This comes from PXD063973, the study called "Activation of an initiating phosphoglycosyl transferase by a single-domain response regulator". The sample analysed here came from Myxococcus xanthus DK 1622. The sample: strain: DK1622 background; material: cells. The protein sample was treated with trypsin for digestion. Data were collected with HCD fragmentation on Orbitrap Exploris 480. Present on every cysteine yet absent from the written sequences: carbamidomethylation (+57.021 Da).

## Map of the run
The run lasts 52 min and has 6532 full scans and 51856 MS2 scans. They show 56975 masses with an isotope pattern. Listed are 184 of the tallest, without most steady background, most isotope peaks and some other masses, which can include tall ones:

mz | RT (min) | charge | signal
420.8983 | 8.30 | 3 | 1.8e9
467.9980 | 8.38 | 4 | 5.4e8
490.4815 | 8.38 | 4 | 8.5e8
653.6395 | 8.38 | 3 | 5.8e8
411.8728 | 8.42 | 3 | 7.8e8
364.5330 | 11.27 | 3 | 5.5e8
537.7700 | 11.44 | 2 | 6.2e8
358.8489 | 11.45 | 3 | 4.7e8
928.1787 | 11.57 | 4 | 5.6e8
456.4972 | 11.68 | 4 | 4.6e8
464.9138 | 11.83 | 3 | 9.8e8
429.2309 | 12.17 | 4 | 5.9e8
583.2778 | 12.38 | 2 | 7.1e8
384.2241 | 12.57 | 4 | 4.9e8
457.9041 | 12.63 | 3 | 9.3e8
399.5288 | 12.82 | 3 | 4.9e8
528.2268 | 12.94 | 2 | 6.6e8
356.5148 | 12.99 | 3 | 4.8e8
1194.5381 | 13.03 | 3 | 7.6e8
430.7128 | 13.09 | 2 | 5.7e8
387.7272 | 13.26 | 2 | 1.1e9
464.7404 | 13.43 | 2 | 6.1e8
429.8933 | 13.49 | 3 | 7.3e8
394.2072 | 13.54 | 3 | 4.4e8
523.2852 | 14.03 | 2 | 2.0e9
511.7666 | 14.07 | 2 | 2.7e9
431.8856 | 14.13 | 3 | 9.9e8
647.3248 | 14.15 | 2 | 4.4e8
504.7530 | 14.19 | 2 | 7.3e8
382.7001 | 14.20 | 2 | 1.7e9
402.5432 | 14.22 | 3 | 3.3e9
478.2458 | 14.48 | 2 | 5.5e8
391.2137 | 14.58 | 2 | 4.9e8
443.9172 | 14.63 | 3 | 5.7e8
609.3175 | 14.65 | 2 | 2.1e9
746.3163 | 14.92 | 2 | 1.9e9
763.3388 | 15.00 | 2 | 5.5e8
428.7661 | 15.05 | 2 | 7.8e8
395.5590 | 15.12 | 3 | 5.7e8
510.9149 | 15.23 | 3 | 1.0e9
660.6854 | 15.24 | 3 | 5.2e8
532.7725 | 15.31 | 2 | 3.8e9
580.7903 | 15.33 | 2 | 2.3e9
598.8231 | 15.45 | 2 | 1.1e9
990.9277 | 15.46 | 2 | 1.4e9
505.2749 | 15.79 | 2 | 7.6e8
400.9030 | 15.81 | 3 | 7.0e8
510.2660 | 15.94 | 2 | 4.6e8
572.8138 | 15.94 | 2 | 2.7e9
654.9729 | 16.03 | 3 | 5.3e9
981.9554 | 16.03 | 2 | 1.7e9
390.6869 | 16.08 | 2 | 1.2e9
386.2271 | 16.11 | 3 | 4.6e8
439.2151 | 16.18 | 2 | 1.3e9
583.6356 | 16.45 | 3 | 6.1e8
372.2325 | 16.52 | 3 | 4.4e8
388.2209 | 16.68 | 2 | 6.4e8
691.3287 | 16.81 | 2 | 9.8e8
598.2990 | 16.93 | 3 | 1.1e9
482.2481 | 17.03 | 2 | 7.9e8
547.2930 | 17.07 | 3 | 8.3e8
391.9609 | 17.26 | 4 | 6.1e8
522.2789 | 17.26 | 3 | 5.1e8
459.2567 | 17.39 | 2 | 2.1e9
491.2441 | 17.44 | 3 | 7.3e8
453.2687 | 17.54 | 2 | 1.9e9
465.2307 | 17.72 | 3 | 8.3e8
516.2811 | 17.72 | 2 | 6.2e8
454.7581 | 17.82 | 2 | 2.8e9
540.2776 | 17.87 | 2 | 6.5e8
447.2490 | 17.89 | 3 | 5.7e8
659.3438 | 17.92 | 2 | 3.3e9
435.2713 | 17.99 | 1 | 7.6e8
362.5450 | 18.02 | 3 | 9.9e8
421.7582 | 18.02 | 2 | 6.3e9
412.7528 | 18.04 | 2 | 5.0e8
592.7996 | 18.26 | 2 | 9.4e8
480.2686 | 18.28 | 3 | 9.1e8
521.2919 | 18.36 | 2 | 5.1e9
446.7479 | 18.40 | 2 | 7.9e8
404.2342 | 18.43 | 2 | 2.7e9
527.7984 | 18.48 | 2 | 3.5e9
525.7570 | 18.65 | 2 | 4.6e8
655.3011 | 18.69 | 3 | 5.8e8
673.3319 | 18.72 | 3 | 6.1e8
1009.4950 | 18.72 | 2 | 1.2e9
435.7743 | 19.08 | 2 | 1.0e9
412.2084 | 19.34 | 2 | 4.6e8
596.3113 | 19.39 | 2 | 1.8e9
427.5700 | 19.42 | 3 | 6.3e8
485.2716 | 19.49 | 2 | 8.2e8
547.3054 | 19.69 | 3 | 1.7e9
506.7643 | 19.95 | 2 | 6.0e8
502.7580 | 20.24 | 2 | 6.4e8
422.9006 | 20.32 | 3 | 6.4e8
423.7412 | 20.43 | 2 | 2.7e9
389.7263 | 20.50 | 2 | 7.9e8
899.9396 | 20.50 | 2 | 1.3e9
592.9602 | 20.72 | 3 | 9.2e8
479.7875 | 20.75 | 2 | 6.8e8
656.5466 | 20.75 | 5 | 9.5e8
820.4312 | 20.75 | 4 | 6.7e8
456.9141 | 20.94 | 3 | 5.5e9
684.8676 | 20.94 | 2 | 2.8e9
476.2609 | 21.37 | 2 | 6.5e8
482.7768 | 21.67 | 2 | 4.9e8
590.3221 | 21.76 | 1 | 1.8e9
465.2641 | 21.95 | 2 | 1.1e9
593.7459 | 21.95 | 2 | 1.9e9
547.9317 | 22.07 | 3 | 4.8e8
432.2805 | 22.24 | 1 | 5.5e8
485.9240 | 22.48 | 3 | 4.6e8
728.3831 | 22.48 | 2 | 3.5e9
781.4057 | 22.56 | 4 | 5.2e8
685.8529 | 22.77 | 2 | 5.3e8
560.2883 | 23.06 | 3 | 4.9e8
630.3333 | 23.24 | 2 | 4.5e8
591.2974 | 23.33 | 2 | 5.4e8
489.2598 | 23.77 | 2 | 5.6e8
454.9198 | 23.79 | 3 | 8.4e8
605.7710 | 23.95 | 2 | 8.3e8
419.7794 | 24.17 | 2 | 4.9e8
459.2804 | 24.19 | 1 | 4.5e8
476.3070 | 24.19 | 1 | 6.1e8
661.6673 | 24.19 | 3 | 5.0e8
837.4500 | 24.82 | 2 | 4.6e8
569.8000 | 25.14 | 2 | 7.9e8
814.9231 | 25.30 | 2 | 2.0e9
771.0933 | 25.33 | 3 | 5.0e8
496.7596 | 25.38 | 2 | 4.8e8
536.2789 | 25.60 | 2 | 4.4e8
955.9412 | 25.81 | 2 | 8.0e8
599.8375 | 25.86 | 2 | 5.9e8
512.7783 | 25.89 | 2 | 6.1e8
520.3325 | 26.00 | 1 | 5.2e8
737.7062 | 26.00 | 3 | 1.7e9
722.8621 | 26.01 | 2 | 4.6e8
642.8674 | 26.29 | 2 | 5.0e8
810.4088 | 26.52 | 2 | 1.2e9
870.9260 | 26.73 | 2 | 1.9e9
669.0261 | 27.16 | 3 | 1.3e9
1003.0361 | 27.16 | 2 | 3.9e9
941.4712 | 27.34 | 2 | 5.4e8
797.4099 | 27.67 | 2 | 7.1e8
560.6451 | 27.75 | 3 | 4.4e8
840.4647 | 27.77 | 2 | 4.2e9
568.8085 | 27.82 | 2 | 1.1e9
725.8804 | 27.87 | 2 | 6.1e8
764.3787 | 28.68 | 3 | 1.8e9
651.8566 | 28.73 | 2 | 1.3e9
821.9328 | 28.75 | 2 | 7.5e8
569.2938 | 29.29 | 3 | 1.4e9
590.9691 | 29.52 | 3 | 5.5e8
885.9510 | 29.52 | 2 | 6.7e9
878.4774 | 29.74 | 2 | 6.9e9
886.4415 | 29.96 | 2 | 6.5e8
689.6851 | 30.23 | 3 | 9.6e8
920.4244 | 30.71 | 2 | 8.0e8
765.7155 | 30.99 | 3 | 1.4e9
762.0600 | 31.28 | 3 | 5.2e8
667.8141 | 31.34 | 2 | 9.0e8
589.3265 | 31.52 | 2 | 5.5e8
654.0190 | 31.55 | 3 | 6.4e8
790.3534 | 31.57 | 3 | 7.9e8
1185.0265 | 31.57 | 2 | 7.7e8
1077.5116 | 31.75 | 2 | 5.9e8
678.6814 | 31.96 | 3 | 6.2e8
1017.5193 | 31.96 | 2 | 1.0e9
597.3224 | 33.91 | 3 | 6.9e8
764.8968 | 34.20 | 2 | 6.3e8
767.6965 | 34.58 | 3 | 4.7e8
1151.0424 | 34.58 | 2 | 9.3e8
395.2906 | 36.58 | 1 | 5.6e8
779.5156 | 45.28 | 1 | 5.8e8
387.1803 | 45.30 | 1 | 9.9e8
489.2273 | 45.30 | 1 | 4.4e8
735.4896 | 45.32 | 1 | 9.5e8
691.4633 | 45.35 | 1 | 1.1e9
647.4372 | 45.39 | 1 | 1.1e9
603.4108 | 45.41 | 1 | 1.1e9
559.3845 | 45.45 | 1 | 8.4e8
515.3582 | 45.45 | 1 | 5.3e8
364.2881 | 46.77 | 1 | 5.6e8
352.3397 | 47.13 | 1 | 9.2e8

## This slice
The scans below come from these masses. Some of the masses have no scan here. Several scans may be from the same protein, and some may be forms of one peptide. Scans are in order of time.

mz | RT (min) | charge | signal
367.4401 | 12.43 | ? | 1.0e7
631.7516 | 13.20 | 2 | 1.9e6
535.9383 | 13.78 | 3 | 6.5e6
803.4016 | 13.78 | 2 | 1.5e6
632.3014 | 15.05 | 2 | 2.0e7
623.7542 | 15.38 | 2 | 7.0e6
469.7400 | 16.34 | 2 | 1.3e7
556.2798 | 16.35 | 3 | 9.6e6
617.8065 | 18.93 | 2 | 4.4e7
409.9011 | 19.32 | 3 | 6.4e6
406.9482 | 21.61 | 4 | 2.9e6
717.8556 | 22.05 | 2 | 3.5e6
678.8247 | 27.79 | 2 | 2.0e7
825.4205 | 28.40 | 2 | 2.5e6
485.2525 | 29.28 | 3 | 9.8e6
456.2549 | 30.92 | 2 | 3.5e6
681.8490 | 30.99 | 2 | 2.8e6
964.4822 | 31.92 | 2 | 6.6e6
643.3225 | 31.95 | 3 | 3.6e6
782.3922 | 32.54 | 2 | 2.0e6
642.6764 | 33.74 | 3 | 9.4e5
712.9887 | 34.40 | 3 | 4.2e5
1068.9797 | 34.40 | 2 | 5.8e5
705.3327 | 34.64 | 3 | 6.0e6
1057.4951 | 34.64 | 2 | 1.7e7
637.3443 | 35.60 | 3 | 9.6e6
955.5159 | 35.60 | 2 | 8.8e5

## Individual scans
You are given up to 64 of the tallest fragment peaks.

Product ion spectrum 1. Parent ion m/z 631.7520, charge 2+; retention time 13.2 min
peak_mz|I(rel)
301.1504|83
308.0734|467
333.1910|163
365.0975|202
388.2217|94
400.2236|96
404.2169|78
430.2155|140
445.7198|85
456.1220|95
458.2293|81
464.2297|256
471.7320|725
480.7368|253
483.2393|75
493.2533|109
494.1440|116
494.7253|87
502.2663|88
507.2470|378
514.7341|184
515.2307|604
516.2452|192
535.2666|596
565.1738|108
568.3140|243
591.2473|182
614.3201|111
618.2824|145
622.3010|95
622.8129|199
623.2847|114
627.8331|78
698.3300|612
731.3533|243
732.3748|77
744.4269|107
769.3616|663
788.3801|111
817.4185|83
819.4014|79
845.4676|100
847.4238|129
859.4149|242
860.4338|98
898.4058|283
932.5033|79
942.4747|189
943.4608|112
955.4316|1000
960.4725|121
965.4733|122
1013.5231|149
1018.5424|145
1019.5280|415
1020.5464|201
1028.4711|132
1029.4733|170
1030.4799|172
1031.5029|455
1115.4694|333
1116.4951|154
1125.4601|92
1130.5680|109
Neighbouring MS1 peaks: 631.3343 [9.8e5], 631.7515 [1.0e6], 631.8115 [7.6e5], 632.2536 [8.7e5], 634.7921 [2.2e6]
Peaks accounted for:
- b2+, 308.07
- y3+, 333.19
- b3+, 365.10
- y4+, 464.23
- b4+, 494.14
- y5+, 535.27
- b5+, 565.17
- y6+, 698.33
- y7+, 769.36
- y8+, 898.41
- y9+, 955.43
- y10+, 1115.47
Match: M[Oxidation]CGEAYAMSAR
P(correct): 0.99
Alternatives: -

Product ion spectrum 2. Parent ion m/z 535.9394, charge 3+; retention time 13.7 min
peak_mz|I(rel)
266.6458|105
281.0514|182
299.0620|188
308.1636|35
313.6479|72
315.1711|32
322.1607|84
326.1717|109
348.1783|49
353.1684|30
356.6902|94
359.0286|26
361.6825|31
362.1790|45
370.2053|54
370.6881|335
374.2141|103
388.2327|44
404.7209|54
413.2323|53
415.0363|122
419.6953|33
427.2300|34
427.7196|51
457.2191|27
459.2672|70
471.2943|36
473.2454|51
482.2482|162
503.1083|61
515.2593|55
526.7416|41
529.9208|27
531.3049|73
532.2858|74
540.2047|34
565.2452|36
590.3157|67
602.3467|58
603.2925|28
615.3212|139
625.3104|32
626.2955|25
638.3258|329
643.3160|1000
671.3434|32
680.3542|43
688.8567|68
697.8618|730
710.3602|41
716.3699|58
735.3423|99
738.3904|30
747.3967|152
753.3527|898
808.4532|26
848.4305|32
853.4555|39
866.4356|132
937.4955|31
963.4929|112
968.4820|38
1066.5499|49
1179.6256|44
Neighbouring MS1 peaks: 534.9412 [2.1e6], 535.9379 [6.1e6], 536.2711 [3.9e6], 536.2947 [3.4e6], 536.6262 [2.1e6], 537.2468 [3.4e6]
Peaks accounted for:
- b6-NH3++, 313.65
- b6++, 322.16
- internal PLD, 326.17
- b7-H2O++, 361.68
- b7-NH3++, 362.18
- b7++, 370.69
- y3+, 374.21
- b8++, 427.23
- internal RDGQ, 457.22
- y8-H2O++, 473.25
- y8++, 482.25
- b5+, 515.26
- a6+, 615.32
- b6-H2O+, 625.31
- b6-NH3+, 626.30
- y5+, 638.33
- b6+, 643.32
- y12++, 710.36
- y6-H2O+, 735.34
- y6+, 753.35
- y7-H2O+, 848.43
- b8+, 853.46
- y7+, 866.44
- y8+, 963.49
- b9+, 968.48
Match: SVRDGQPLDTYQAR
P(correct): 0.99
Alternatives: -

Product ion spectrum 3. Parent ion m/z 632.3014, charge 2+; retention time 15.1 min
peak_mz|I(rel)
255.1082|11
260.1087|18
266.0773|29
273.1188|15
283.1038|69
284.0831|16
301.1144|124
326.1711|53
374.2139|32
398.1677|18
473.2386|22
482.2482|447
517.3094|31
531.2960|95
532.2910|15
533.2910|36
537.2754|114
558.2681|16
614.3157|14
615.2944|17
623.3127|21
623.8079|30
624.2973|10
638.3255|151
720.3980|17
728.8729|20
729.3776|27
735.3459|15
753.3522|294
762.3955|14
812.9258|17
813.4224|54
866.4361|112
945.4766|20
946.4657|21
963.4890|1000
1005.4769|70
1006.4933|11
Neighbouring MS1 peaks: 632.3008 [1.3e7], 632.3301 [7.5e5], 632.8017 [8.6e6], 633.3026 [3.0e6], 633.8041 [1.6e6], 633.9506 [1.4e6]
Against scan 2, this peptide measures about 342.21 Da lighter. The peaks in common include scan 2's y3+, y5+, y6+, y7+, y8+ and y8++. Moved by the same mass: that scan's b6+ to 301.11 (b3+ here).
Peaks accounted for:
- a3+, 273.12
- b3-H2O+, 283.10
- b3+, 301.11
- internal PLD, 326.17
- y3+, 374.21
- b4+, 398.17
- y8-H2O++, 473.24
- y8++, 482.25
- y4+, 537.28
- y5+, 638.33
- y6-H2O+, 735.35
- y6+, 753.35
- y7+, 866.44
- y8-H2O+, 945.48
- y8-NH3+, 946.47
- y8+, 963.49
Match: DGQPLDTYQAR
P(correct): 0.99
Alternatives: -

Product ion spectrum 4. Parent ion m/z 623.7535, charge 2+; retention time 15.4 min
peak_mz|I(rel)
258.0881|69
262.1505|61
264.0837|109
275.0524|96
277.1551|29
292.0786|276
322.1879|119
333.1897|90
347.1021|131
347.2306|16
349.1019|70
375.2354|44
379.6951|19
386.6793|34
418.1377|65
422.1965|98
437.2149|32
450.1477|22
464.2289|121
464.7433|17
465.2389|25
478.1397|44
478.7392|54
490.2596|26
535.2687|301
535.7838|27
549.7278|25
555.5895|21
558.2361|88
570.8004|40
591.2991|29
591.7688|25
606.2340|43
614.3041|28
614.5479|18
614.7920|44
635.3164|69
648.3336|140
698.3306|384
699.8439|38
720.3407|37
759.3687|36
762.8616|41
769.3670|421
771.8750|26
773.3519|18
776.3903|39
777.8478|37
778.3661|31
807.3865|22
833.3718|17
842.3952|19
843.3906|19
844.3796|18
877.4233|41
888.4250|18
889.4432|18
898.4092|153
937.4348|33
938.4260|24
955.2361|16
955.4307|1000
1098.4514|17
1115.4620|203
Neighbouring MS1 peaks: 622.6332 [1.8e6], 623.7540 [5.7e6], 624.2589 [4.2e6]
Relative to scan 1, the neutral mass is about 16.00 Da lighter. Shared peaks include scan 1's y3+, y4+, y5+, y6+, y7+, y8+, y9+ and y10+. Moved by the same mass: that scan's b2+ to 292.08, b3+ to 349.10, b4+ to 478.14.
Peaks accounted for:
- a2+, 264.08
- b2+, 292.08
- y3+, 333.19
- internal CGE, 347.10
- b3+, 349.10
- internal CGEA, 418.14
- a4+, 450.15
- y4+, 464.23
- b4+, 478.14
- y5+, 535.27
- y10++, 558.24
- y6+, 698.33
- y7+, 769.37
- y8+, 898.41
- y9+, 955.43
- y10+, 1115.46
Match: MCGEAYAMSAR
P(correct): 0.99
Alternatives: -

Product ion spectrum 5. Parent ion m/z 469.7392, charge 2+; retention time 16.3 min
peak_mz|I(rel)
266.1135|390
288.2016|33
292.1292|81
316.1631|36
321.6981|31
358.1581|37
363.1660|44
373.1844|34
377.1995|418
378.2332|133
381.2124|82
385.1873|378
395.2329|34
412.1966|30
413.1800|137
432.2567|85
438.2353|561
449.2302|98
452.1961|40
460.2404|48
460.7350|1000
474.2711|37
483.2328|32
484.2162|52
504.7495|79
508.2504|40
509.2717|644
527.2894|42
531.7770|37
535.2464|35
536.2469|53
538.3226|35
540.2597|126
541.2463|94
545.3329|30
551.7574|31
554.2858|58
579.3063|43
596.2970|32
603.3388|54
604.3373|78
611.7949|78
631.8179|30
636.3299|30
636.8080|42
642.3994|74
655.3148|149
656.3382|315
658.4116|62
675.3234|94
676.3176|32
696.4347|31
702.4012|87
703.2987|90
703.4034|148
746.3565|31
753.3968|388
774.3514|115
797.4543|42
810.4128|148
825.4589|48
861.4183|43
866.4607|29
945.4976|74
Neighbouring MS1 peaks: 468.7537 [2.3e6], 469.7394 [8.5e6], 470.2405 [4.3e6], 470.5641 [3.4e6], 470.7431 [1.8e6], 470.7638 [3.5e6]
Peaks accounted for:
- b3-NH3+, 266.11
- internal AGY, 292.13
- internal PFA, 316.16
- internal AGYA, 363.17
- internal GPFA, 373.18
- y7++, 377.20
- y3+, 381.21
- b4-H2O+, 412.20
- b4-NH3+, 413.18
- y4+, 438.24
- p-H2O++, 460.74
- b5-H2O+, 483.23
- b5-NH3+, 484.22
- y5+, 509.27
- internal PFAGY, 536.25
- b6-H2O+, 540.26
- y6+, 656.34
- y7+, 753.40
- b8-H2O+, 774.35
- y8+, 810.41
Match: QGPFAGYAK
P(correct): 0.99
Alternatives: -

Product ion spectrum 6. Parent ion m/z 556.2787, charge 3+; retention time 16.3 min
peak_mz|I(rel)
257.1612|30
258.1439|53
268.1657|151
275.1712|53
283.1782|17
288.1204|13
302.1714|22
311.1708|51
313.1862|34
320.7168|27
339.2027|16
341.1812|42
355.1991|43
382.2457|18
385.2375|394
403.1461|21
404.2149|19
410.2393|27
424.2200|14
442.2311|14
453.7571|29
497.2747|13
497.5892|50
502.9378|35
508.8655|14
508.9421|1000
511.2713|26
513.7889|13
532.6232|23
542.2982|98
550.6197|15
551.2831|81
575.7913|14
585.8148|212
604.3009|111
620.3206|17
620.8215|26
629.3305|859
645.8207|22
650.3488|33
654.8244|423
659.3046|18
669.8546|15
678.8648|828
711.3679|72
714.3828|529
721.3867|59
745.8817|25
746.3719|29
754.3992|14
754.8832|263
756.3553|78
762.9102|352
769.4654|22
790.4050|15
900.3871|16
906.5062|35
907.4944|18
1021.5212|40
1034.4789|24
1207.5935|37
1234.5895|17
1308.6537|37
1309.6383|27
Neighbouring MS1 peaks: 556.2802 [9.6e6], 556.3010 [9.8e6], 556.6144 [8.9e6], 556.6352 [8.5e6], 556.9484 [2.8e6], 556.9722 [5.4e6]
Peaks accounted for:
- y2-H2O+, 257.16
- y2-NH3+, 258.14
- y2+, 275.17
- internal TGE, 288.12
- internal SIT, 302.17
- b4-H2O+, 341.18
- internal TGED, 403.15
- y3+, 404.21
- b5-H2O+, 442.23
- y8++, 453.76
- y9++, 511.27
- y4+, 551.28
- y10++, 575.79
- y11++, 604.30
- y12-H2O++, 645.82
- y5+, 650.35
- y12++, 654.82
- y13++, 711.37
- y6+, 721.39
- y14-H2O++, 745.88
- y14-NH3++, 746.37
- y14++, 754.88
- y15++, 790.41
- y8+, 906.51
- y9+, 1021.52
- y11+, 1207.59
- y12+, 1308.65
Match: SASITGEDGKAVFEQK
P(correct): 0.99
Alternatives: -

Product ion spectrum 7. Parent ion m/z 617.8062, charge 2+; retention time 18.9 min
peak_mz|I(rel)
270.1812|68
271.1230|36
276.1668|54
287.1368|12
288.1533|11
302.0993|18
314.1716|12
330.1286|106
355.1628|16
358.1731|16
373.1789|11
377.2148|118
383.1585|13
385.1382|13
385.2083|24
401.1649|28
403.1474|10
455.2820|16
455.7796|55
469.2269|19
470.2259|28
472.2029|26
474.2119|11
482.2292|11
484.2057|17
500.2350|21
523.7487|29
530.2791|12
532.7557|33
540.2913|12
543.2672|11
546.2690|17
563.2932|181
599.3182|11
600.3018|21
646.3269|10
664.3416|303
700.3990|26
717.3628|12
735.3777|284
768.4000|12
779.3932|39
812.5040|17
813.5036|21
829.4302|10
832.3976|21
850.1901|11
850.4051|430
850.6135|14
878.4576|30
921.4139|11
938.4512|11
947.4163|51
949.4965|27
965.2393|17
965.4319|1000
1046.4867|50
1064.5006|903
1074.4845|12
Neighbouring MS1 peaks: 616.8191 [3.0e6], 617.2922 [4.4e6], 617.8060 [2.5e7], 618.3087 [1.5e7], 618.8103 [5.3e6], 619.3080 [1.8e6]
Peaks accounted for:
- b3+, 270.18
- y2+, 276.17
- internal DDA, 302.10
- internal VVD, 314.17
- internal VDD, 330.13
- y3+, 377.21
- b4+, 385.21
- internal VDDA, 401.16
- internal DDAT, 403.15
- y8-H2O++, 474.21
- b5-H2O+, 482.23
- b5+, 500.24
- y9-H2O++, 523.75
- y9++, 532.76
- y4-NH3+, 546.27
- y4+, 563.29
- y5-H2O+, 646.33
- y5+, 664.34
- y6-H2O+, 717.36
- y6+, 735.38
- y7-H2O+, 832.40
- y7+, 850.41
- y8-H2O+, 947.42
- y8+, 965.43
- y9-H2O+, 1046.49
- y9+, 1064.50
Match: AVVDDATWTTR
P(correct): 0.99
Alternatives: -
Further peaks fit a co-eluting peptide: ASQAVFDAAVEK (2+, m/z 618.32): b3+ 287.14, b4+ 358.17, y7+ 779.39, y8+ 878.46, y9+ 949.50

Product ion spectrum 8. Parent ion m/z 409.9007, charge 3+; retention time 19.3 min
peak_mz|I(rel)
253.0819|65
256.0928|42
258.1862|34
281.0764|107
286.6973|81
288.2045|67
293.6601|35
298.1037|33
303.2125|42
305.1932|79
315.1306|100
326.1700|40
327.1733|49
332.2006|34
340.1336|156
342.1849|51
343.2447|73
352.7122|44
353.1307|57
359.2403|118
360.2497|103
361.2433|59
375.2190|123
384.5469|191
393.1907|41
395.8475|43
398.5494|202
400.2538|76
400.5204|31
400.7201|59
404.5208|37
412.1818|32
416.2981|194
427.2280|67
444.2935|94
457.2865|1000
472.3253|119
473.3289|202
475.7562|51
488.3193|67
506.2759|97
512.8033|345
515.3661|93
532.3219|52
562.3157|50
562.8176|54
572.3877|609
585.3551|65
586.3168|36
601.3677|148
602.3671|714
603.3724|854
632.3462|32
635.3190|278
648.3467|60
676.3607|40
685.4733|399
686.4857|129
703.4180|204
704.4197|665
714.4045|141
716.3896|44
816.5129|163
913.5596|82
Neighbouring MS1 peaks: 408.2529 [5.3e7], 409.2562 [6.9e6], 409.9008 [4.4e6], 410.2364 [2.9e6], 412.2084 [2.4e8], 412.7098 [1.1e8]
Peaks accounted for:
- y4++, 258.19
- y5++, 286.70
- b3-NH3+, 298.10
- y2+, 303.21
- y8+++, 305.19
- b3+, 315.13
- internal PML, 342.18
- y6++, 343.24
- b4+, 412.18
- y3+, 416.30
- y8++, 457.29
- y9-H2O++, 512.80
- y4+, 515.37
- y5+, 572.39
- y6+, 685.47
- y7+, 816.51
- y8+, 913.56
Match: NAEPMLGVIRK
P(correct): 0.99
Alternatives: -

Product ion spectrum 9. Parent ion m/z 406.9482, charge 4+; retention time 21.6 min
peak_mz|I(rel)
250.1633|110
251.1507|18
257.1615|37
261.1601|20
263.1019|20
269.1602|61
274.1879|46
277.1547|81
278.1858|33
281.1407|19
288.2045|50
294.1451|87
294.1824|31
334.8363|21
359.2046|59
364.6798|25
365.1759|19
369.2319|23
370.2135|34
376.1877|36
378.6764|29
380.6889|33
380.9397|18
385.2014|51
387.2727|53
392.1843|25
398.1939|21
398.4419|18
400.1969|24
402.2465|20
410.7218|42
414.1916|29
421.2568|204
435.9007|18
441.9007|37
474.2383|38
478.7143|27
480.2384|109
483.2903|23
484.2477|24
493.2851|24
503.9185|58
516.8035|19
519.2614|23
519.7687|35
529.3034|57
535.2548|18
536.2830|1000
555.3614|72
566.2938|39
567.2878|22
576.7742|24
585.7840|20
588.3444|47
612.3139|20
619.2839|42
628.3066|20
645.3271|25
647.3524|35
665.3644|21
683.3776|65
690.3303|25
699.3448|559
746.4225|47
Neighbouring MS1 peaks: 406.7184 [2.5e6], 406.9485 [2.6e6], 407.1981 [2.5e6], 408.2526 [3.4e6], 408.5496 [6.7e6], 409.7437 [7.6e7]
Peaks accounted for:
- y2-H2O+, 251.15
- y2+, 269.16
- y3+, 370.21
- y7++, 410.72
- y11+++, 441.90
- y12+++, 480.24
- y4+, 483.29
- y8++, 484.25
- y13+++, 503.92
- y9++, 519.77
- b11-H2O++, 619.28
- y6-H2O+, 665.36
- y6+, 683.38
Match: DADREAFHAELTHL
P(correct): 0.90
Alternatives: -

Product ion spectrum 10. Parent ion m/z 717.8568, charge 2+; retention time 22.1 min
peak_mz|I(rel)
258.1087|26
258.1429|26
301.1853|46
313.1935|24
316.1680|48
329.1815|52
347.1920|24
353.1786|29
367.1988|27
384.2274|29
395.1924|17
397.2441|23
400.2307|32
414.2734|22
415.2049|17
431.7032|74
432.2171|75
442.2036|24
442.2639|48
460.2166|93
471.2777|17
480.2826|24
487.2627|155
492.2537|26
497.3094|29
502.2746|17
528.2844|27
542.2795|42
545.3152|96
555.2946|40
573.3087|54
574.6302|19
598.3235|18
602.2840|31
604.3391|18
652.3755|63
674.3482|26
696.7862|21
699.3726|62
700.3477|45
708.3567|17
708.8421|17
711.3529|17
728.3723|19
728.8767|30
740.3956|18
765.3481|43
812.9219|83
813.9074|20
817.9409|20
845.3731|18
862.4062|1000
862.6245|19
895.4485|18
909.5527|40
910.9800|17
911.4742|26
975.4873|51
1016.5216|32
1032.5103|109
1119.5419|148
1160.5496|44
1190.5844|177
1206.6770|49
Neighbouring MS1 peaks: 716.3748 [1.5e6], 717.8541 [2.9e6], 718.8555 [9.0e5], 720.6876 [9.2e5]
Peaks accounted for:
- internal SGL, 258.14
- b3+, 316.17
- internal ASGL, 329.18
- y4+, 400.23
- y8++, 431.70
- b5+, 460.22
- y5+, 487.26
- a6+, 545.32
- b6-H2O+, 555.29
- b6+, 573.31
- y6+, 602.28
- p-H2O++, 708.84
- y7+, 765.35
- y8-NH3+, 845.37
- y8+, 862.41
- y9+, 975.49
- y10+, 1032.51
- y11+, 1119.54
- y12+, 1190.58
Match: LMASGLPYDSPAGR
P(correct): 0.99
Alternatives: -

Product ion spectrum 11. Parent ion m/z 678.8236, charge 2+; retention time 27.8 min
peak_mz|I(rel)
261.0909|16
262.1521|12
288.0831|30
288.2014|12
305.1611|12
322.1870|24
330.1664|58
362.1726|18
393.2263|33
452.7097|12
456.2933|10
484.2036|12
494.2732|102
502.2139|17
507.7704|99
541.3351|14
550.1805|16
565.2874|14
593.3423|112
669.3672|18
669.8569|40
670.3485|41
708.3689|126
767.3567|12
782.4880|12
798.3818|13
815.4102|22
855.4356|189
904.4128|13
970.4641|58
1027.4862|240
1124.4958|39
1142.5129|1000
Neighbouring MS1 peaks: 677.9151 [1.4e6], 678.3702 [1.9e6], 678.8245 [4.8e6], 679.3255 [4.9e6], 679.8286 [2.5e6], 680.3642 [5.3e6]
Peaks accounted for:
- internal DGD, 288.08
- y2-NH3+, 305.16
- y2+, 322.19
- b3+, 330.17
- internal FDV, 362.17
- y3+, 393.23
- b5-H2O+, 484.20
- y4+, 494.27
- b5+, 502.21
- y5+, 593.34
- y6+, 708.37
- y7+, 855.44
- y8+, 970.46
- y9+, 1027.49
- y10-H2O+, 1124.50
- y10+, 1142.51
Match: TIDGDFDVTAFR
P(correct): 0.99
Alternatives: -

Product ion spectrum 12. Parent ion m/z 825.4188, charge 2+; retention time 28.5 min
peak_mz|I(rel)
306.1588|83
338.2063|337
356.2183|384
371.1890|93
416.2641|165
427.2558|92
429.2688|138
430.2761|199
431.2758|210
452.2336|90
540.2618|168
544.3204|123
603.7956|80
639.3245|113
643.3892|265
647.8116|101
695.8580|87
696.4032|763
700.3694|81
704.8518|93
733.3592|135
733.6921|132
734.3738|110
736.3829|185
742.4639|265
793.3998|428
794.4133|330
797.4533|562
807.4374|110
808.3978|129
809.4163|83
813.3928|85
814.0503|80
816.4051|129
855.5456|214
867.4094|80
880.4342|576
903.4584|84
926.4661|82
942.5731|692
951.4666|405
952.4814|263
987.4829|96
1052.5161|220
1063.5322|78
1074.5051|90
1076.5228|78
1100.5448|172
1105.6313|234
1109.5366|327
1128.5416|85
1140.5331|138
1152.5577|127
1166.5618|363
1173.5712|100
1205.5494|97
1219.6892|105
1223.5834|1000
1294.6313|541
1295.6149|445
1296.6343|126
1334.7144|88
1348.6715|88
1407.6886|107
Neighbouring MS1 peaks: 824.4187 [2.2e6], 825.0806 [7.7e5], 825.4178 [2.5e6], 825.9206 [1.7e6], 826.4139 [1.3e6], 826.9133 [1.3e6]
Peaks accounted for:
- y2+, 306.16
- b3-H2O+, 338.21
- b3+, 356.22
- b4+, 427.26
- y4+, 540.26
- y5+, 639.32
- y14++, 647.81
- y6+, 736.38
- y7+, 793.40
- p-H2O++, 816.41
- y8+, 880.43
- y9+, 951.47
- y10+, 1052.52
- y11+, 1109.54
- y12+, 1166.56
- y13+, 1223.58
- y14+, 1294.63
- y15+, 1407.69
Match: ELLAGGGTASGPVSFMR
P(correct): 0.99
Alternatives: -
Further peaks fit a co-eluting peptide: MGEDNYSLVVQGLAR (2+, m/z 826.41): y4+ 416.26, y5+ 544.32, y6+ 643.39, y8+ 855.55, y9+ 942.57, y10+ 1105.63

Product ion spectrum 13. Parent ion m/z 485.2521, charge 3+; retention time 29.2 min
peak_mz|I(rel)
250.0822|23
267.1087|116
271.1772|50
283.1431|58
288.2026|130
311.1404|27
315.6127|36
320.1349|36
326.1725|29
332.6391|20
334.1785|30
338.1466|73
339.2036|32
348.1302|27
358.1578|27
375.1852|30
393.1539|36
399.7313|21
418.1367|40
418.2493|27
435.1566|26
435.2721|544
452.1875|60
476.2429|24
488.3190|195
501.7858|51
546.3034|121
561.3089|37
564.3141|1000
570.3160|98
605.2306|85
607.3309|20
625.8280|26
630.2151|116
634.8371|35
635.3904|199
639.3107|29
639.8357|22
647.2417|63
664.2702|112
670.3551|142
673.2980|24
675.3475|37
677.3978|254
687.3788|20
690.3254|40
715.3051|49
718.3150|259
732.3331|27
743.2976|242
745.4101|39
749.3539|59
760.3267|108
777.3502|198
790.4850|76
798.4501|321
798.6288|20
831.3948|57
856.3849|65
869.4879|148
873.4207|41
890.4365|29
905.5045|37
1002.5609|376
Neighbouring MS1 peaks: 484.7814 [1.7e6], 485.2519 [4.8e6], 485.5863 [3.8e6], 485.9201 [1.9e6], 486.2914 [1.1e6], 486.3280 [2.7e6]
Peaks accounted for:
- internal EH, 267.11
- y2-NH3+, 271.18
- y2+, 288.20
- internal AEH-H2O, 320.13
- internal PDI, 326.17
- b6++, 332.64
- internal AEH, 338.15
- y5++, 339.20
- y3-NH3+, 418.25
- b4-NH3+, 435.16
- y3+, 435.27
- b4+, 452.19
- y8++, 501.79
- y4-H2O+, 546.30
- y9-H2O++, 561.31
- y4+, 564.31
- y9++, 570.32
- y10-H2O++, 625.83
- y10++, 634.84
- b6-NH3+, 647.24
- b6+, 664.27
- y11++, 670.36
- y5+, 677.40
- a7+, 749.35
- b7-NH3+, 760.33
- b7+, 777.35
- y6+, 790.49
- b8-NH3+, 873.42
- b8+, 890.44
- y7+, 905.50
- y8+, 1002.56
Match: NAEHPDILEFIR
P(correct): 0.99
Alternatives: -

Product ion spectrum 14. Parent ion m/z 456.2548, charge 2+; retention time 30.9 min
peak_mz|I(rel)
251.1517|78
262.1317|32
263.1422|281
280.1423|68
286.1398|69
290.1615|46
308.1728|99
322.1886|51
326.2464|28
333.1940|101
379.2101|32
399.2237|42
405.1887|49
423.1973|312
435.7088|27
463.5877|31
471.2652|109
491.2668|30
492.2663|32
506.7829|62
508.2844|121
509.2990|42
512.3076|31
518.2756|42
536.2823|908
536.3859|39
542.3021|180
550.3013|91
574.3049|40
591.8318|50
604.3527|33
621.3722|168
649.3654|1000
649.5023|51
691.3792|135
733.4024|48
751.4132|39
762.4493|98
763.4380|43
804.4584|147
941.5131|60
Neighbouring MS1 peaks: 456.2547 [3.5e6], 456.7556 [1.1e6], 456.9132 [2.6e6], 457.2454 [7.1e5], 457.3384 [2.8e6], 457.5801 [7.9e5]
Peaks accounted for:
- y2+, 263.14
- internal AVD, 286.14
- b3-H2O+, 290.16
- b3+, 308.17
- internal AVDI, 399.22
- b4-H2O+, 405.19
- b4+, 423.20
- a5+, 508.28
- b5-H2O+, 518.28
- b5+, 536.28
- a6+, 621.37
- b6+, 649.37
- b7+, 762.45
Match: HAVDILLM
P(correct): 0.99
Alternatives: -

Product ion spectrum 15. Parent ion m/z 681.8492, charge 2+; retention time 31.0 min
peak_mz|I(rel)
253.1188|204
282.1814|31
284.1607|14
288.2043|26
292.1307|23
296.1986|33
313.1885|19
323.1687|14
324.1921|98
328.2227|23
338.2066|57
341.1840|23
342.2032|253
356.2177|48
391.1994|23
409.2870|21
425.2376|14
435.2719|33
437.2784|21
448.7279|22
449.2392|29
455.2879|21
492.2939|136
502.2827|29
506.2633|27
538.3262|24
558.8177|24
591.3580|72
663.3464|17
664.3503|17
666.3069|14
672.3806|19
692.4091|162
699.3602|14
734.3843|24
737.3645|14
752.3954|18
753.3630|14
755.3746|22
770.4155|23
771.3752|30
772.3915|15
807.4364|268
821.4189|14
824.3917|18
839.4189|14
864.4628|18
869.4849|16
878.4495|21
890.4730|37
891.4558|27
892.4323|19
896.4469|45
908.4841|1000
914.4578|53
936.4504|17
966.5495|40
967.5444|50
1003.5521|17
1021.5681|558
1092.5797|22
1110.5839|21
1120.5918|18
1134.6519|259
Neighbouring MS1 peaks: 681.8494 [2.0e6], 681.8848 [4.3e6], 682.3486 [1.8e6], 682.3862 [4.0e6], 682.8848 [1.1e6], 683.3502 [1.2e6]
Against scan 12, this peptide measures about 287.14 Da lighter. The peaks in common include that scan's b3+. Moved by the same mass: scan 12's y4+ to 253.12 (y2+ here), y6+ to 449.24 (y4+ here), y7+ to 506.26 (y5+ here), y13+ to 936.45 (y11+ here).
Peaks accounted for:
- y2+, 253.12
- a3+, 328.22
- b3-H2O+, 338.21
- b3+, 356.22
- y4+, 449.24
- y5+, 506.26
- b8+, 699.36
- b9-H2O+, 752.40
- b9+, 770.42
- b10-H2O+, 839.42
- b11-H2O+, 896.45
- b11+, 914.46
- y11+, 936.45
- b13-H2O+, 1092.58
- b13+, 1110.58
Match: ELLAGGGTASGPVSF
P(correct): 0.90
Alternatives: -

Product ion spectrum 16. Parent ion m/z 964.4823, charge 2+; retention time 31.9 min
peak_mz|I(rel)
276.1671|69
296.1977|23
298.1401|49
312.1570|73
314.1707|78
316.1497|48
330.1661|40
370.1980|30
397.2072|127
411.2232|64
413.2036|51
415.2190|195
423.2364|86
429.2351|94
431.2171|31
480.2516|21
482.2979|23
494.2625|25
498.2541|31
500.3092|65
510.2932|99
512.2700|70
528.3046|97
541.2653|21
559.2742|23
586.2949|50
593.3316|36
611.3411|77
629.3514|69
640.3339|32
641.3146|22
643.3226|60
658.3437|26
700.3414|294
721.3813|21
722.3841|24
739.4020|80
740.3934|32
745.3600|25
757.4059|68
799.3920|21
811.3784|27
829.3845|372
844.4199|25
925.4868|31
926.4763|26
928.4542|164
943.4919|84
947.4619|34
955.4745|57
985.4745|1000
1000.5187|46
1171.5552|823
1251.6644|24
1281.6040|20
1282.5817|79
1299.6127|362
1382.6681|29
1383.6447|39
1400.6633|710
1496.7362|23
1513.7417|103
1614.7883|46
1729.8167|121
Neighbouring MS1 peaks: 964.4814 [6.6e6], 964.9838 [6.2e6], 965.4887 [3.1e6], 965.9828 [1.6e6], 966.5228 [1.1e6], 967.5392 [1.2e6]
Peaks accounted for:
- y2+, 276.17
- internal VDT-H2O, 298.14
- internal DTL-H2O, 312.16
- b3+, 314.17
- internal VDT, 316.15
- internal DTL, 330.17
- b4-H2O+, 397.21
- b4+, 415.22
- y3+, 423.24
- internal VDTL, 429.24
- internal DTLT, 431.22
- a5+, 500.31
- b5-H2O+, 510.29
- b5+, 528.30
- y4+, 586.29
- b6-H2O+, 611.34
- b6+, 629.35
- y5+, 643.32
- y6+, 700.34
- b7-H2O+, 739.40
- b7+, 757.41
- y14-NH3++, 799.39
- y7-H2O+, 811.38
- y7+, 829.38
- b8-H2O+, 925.49
- y8+, 928.45
- b8+, 943.49
- p-H2O++, 955.47
- y9+, 985.47
- b9+, 1000.52
- y10+, 1171.56
- y11-H2O+, 1281.60
- y11-NH3+, 1282.58
- y11+, 1299.61
- y12-NH3+, 1383.64
- y12+, 1400.66
- y13-NH3+, 1496.74
- y13+, 1513.74
- y14+, 1614.79
- y15+, 1729.82
Match: VVDTLTQWGVEGGYFTR
P(correct): 0.99
Alternatives: -

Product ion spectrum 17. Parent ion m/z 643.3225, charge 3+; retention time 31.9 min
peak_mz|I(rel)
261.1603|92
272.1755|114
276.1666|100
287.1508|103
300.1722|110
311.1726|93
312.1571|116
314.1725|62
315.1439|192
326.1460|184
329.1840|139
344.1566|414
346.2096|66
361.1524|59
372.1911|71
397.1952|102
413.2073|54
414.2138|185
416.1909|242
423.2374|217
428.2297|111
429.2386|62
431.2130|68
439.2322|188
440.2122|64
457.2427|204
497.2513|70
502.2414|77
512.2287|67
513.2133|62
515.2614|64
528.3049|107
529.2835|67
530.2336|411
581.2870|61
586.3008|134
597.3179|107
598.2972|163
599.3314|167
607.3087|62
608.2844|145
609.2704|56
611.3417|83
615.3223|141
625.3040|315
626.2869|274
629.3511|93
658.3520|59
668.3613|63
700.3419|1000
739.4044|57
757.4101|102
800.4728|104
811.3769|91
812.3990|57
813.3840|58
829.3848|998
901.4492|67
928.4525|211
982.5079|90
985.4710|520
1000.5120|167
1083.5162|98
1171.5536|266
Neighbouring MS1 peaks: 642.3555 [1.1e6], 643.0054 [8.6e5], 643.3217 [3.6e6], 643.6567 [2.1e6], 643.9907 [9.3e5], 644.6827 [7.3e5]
Same neutral mass as scan 16, in a different charge state and at about the same time. Shared peaks include scan 16's y2+, y3+, y4+, y6+, y7+, y8+, y9+ and y10+.
Peaks accounted for:
- y2+, 276.17
- internal QW-CO, 287.15
- b3+, 314.17
- internal QW, 315.14
- internal TQW, 416.19
- y3+, 423.24
- internal DTLT, 431.21
- b5+, 528.30
- y4+, 586.30
- b6-H2O+, 611.34
- y5-H2O+, 625.30
- b6+, 629.35
- y6+, 700.34
- b7-H2O+, 739.40
- b7+, 757.41
- y7-H2O+, 811.38
- y7+, 829.38
- y8+, 928.45
- b9-H2O+, 982.51
- y9+, 985.47
- b9+, 1000.51
- y10+, 1171.55
Match: VVDTLTQWGVEGGYFTR
P(correct): 0.99
Alternatives: -

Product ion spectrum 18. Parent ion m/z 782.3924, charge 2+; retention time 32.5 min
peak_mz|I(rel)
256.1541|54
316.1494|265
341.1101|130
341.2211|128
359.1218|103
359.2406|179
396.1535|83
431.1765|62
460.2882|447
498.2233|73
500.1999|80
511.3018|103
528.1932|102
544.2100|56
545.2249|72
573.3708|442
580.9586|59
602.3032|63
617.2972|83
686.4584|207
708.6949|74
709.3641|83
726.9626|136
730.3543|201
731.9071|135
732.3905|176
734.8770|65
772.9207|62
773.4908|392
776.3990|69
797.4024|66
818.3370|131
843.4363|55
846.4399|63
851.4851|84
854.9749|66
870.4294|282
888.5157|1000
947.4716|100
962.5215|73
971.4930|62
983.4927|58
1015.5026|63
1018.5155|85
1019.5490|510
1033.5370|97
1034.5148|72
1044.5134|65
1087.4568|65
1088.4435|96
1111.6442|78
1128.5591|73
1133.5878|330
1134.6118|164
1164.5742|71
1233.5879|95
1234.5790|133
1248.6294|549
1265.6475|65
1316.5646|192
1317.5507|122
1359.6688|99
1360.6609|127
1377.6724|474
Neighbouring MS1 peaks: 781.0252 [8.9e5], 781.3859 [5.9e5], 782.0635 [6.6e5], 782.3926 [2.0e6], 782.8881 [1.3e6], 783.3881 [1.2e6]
Peaks accounted for:
- b3+, 316.15
- internal EDN-H2O, 341.11
- internal EDN, 359.12
- y3+, 359.24
- b4+, 431.18
- y4+, 460.29
- b5-NH3+, 528.19
- b5+, 545.22
- y5+, 573.37
- y6+, 686.46
- y13-NH3++, 730.35
- y7+, 773.49
- y8+, 888.52
- y9+, 1019.55
- b10-NH3+, 1087.46
- y10+, 1133.59
- y11+, 1248.63
- y12-H2O+, 1359.67
- y12-NH3+, 1360.66
- y12+, 1377.67
Match: SVEDNMDSILTLAR
P(correct): 0.90
Alternatives: -

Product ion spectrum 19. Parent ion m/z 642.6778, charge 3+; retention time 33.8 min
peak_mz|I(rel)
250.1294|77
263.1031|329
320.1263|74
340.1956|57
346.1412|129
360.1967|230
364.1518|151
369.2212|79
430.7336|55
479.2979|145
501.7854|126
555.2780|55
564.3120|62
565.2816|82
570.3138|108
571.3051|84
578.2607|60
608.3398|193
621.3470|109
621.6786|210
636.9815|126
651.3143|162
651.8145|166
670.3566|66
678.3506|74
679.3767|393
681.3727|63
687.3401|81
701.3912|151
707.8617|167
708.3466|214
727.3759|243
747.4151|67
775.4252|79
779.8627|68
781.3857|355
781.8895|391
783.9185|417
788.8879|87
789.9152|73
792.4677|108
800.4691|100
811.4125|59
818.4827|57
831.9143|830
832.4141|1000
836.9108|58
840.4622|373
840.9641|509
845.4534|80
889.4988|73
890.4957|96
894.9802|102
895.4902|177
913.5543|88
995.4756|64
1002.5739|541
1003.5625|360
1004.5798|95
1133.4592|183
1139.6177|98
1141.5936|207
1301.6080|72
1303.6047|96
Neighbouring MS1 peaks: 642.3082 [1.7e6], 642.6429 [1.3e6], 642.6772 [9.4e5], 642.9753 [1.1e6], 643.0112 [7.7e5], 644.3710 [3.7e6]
Against scan 13, this peptide measures about 472.28 Da heavier. The peaks in common include scan 13's y4+, y8+, y8++, y9++ and y11++.
Peaks accounted for:
- b3+, 360.20
- y8++, 501.79
- y4+, 564.31
- y9++, 570.31
- p-CH4SO+++, 621.35
- p-CH4SO+++ isotope, 621.68
- y11++, 670.36
- y12++, 727.38
- y13++, 783.92
- b14-NH3++, 811.41
- y14++, 840.46
- y14++ isotope, 840.96
- y8+, 1002.57
- y9+, 1139.62
Match: M[Oxidation]VILNAEHPDILEFIR
P(correct): 0.90
Alternatives: -

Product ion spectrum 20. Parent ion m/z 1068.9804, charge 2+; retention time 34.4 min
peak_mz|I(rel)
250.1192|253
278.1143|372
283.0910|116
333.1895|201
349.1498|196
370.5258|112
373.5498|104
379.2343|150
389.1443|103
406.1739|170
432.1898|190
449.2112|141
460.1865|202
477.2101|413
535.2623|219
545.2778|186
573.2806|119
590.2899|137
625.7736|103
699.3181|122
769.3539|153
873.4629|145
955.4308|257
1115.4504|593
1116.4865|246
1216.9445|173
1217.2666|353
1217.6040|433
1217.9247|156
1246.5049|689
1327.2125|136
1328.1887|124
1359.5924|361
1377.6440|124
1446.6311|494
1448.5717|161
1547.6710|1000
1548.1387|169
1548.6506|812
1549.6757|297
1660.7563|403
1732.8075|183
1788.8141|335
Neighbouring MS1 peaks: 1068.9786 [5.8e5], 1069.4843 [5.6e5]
Against scan 4, the neutral mass is about 890.45 Da heavier. Recurring here: scan 4's y3+, y5+, y9+ and y10+.
Peaks accounted for:
- a2+, 250.12
- b2+, 278.11
- y3+, 333.19
- b3+, 349.15
- b4-NH3+, 389.14
- b4+, 406.17
- b5-NH3+, 460.19
- b5+, 477.21
- y5+, 535.26
- b6+, 590.29
- y9+, 955.43
- y10+, 1115.45
- y11+, 1246.50
- y12+, 1359.59
- y13+, 1446.63
- y14+, 1547.67
- y15+, 1660.76
- y17+, 1788.81
Match: NYAGAITSLMCGEAYAMSAR
P(correct): 0.99
Alternatives: -

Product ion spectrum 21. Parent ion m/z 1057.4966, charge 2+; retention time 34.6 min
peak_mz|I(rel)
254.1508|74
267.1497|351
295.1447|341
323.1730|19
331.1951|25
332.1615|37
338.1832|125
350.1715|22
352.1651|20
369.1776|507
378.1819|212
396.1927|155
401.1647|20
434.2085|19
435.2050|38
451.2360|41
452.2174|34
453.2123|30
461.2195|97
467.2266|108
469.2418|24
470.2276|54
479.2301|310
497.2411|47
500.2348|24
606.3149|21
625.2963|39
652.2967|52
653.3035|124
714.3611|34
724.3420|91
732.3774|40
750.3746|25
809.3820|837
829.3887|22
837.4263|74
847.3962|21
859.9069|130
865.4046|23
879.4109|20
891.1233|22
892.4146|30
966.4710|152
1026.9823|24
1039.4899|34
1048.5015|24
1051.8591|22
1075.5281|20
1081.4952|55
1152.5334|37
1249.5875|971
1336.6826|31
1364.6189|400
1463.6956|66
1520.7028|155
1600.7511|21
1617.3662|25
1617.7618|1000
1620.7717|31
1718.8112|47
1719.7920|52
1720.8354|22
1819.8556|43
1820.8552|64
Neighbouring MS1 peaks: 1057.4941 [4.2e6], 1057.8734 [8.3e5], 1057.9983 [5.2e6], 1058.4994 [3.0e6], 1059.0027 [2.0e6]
Peaks accounted for:
- internal PGV, 254.15
- a2+, 267.15
- b2+, 295.14
- internal FTT-H2O, 332.16
- y2+, 338.18
- internal FTT, 350.17
- internal PGVD, 369.18
- b3-H2O+, 378.18
- b3+, 396.19
- y3+, 467.23
- a4+, 469.24
- b4-H2O+, 479.23
- b4+, 497.24
- y10++, 625.30
- y4+, 653.30
- y5+, 724.34
- b7-H2O+, 732.38
- y14++, 809.38
- y6+, 837.43
- b8-H2O+, 847.40
- y15++, 859.91
- b8+, 865.40
- y7+, 966.47
- p-H2O++, 1048.50
- y8+, 1081.50
- y9+, 1152.53
- y10+, 1249.59
- y11+, 1364.62
- y12+, 1463.70
- y13+, 1520.70
- y14+, 1617.76
- y15+, 1718.81
- y16+, 1819.86
- y16+ isotope, 1820.86
Match: FFTTPGVDPADELAWEYR
P(correct): 0.99
Alternatives: -

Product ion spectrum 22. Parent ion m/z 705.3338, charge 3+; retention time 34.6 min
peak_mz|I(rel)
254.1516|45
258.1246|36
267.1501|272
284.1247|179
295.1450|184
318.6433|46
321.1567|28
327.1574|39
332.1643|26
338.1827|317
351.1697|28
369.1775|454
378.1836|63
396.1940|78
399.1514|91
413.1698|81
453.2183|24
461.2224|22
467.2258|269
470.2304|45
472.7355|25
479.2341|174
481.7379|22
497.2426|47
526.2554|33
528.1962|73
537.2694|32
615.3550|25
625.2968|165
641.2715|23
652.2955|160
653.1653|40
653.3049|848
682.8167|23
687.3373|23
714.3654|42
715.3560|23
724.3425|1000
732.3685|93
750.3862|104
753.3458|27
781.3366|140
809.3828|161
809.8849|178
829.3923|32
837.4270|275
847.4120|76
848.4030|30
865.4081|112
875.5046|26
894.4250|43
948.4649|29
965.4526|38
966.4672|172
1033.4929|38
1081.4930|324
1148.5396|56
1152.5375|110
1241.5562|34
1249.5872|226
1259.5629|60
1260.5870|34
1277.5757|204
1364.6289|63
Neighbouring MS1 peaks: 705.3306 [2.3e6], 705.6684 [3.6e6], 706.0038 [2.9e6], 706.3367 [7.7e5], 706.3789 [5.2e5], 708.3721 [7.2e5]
The same neutral mass as scan 21, in a different charge state and at about the same time. Shared peaks include scan 21's y6+, y7+, y8+, y9+, y10+, y10++, y11+ and y14++.
Peaks accounted for:
- internal PGV, 254.15
- internal AW, 258.12
- a2+, 267.15
- internal DPA, 284.12
- b2+, 295.15
- y4-NH3++, 318.64
- y2-NH3+, 321.16
- y4++, 327.16
- y2+, 338.18
- internal PGVD, 369.18
- b3-H2O+, 378.18
- b3+, 396.19
- internal DPAD, 399.15
- internal PADE, 413.17
- y3+, 467.23
- b4-H2O+, 479.23
- b4+, 497.24
- internal PADEL, 526.26
- internal PGVDPA, 537.27
- y10++, 625.30
- y4+, 653.30
- y11++, 682.82
- y5+, 724.34
- b7-H2O+, 732.37
- b7+, 750.39
- y14++, 809.38
- y14++ isotope, 809.88
- y6+, 837.43
- b8-H2O+, 847.41
- b8+, 865.41
- y7-H2O+, 948.46
- y7+, 966.47
- b10+, 1033.49
- y8+, 1081.49
- b11+, 1148.54
- y9+, 1152.54
- y10+, 1249.59
- b12-H2O+, 1259.56
- b12+, 1277.58
- y11+, 1364.63
Match: FFTTPGVDPADELAWEYR
P(correct): 0.99
Alternatives: -

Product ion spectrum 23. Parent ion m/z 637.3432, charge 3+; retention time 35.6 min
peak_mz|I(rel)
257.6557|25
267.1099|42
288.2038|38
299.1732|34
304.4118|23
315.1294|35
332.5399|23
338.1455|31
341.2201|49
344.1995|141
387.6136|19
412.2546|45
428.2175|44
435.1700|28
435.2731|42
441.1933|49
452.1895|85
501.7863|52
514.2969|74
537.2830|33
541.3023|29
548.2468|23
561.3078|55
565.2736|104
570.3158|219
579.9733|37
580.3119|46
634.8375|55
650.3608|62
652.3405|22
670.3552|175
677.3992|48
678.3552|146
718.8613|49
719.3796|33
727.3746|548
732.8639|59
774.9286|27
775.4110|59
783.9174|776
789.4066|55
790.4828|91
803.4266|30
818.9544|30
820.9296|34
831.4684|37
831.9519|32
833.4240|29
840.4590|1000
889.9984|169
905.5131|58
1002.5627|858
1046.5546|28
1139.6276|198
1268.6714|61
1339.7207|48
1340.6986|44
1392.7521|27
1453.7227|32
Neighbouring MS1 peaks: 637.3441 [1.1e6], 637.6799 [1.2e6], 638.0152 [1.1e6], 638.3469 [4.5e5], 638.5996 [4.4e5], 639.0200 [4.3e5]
Relative to scan 19, this peptide measures about 16.00 Da lighter. Recurring here: scan 19's y8+, y8++, y9+, y9++, y11++, y12++, y13++ and y14++. Moved by the same mass: that scan's b3+ to 344.20.
Peaks accounted for:
- internal EH, 267.11
- y2+, 288.20
- internal LNA, 299.17
- internal NAE, 315.13
- internal AEH, 338.15
- internal ILN, 341.22
- b3+, 344.20
- internal ILNA, 412.25
- internal LNAE, 428.22
- y3+, 435.27
- internal NAEH, 452.19
- y8++, 501.79
- y9-H2O++, 561.31
- y9++, 570.32
- y10++, 634.84
- y11++, 670.36
- y5+, 677.40
- y12-NH3++, 718.86
- y12++, 727.37
- y13-NH3++, 775.41
- y13++, 783.92
- y6+, 790.48
- y14-NH3++, 831.95
- y14++, 840.46
- y15++, 890.00
- y7+, 905.51
- y8+, 1002.56
- y9+, 1139.63
- y10+, 1268.67
Match: MVILNAEHPDILEFIR
P(correct): 0.99
Alternatives: -

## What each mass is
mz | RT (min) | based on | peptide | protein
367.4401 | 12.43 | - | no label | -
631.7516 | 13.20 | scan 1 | M[Oxidation]CGEAYAMSAR | Vitamin B12-dependent ribonucleotide reductase (Q1D887)
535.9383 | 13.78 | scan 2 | SVRDGQPLDTYQAR | Vitamin B12-dependent ribonucleotide reductase (Q1D887)
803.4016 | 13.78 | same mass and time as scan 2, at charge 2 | SVRDGQPLDTYQAR | Vitamin B12-dependent ribonucleotide reductase (Q1D887)
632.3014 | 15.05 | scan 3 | DGQPLDTYQAR | Vitamin B12-dependent ribonucleotide reductase (Q1D887)
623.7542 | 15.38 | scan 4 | MCGEAYAMSAR | Vitamin B12-dependent ribonucleotide reductase (Q1D887)
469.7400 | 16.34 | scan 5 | QGPFAGYAK | Vitamin B12-dependent ribonucleotide reductase (Q1D887)
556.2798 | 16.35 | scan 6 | SASITGEDGKAVFEQK | Vitamin B12-dependent ribonucleotide reductase (Q1D887)
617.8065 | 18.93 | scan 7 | AVVDDATWTTR | Vitamin B12-dependent ribonucleotide reductase (Q1D887)
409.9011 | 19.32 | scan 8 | NAEPMLGVIRK | Vitamin B12-dependent ribonucleotide reductase (Q1D887)
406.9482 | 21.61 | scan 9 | DADREAFHAELTHL | Vitamin B12-dependent ribonucleotide reductase (Q1D887)
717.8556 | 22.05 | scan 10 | LMASGLPYDSPAGR | Vitamin B12-dependent ribonucleotide reductase (Q1D887)
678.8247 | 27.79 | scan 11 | TIDGDFDVTAFR | Vitamin B12-dependent ribonucleotide reductase (Q1D887)
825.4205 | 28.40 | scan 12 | ELLAGGGTASGPVSFMR | Vitamin B12-dependent ribonucleotide reductase (Q1D887)
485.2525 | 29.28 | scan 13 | NAEHPDILEFIR | Vitamin B12-dependent ribonucleotide reductase (Q1D887)
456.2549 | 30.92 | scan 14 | HAVDILLM | Vitamin B12-dependent ribonucleotide reductase (Q1D887)
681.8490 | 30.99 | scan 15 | ELLAGGGTASGPVSF | Vitamin B12-dependent ribonucleotide reductase (Q1D887)
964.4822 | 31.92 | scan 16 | VVDTLTQWGVEGGYFTR | Vitamin B12-dependent ribonucleotide reductase (Q1D887)
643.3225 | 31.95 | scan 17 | VVDTLTQWGVEGGYFTR | Vitamin B12-dependent ribonucleotide reductase (Q1D887)
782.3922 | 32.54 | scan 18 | SVEDNMDSILTLAR | Vitamin B12-dependent ribonucleotide reductase (Q1D887)
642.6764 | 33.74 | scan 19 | M[Oxidation]VILNAEHPDILEFIR | Vitamin B12-dependent ribonucleotide reductase (Q1D887)
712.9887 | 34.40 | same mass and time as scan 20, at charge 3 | NYAGAITSLMCGEAYAMSAR | Vitamin B12-dependent ribonucleotide reductase (Q1D887)
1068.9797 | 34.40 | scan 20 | NYAGAITSLMCGEAYAMSAR | Vitamin B12-dependent ribonucleotide reductase (Q1D887)
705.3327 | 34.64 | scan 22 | FFTTPGVDPADELAWEYR | Vitamin B12-dependent ribonucleotide reductase (Q1D887)
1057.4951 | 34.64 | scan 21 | FFTTPGVDPADELAWEYR | Vitamin B12-dependent ribonucleotide reductase (Q1D887)
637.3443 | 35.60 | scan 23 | MVILNAEHPDILEFIR | Vitamin B12-dependent ribonucleotide reductase (Q1D887)
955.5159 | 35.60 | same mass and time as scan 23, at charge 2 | MVILNAEHPDILEFIR | Vitamin B12-dependent ribonucleotide reductase (Q1D887)

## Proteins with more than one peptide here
- Scans 1, 2, 3, 4, 5, 6, 7, 8, 9, 10, 11, 12, 13, 14, 15, 16, 17, 18, 19, 20, 21, 22 and 23: 19 peptides of Vitamin B12-dependent ribonucleotide reductase (MXAN_2925, Q1D887). These scans cover residues 34-67, 108-138, 169-182, 206-222, 243-258, 305-329, 394-413, 450-483 and 488-507 of its 930 residues.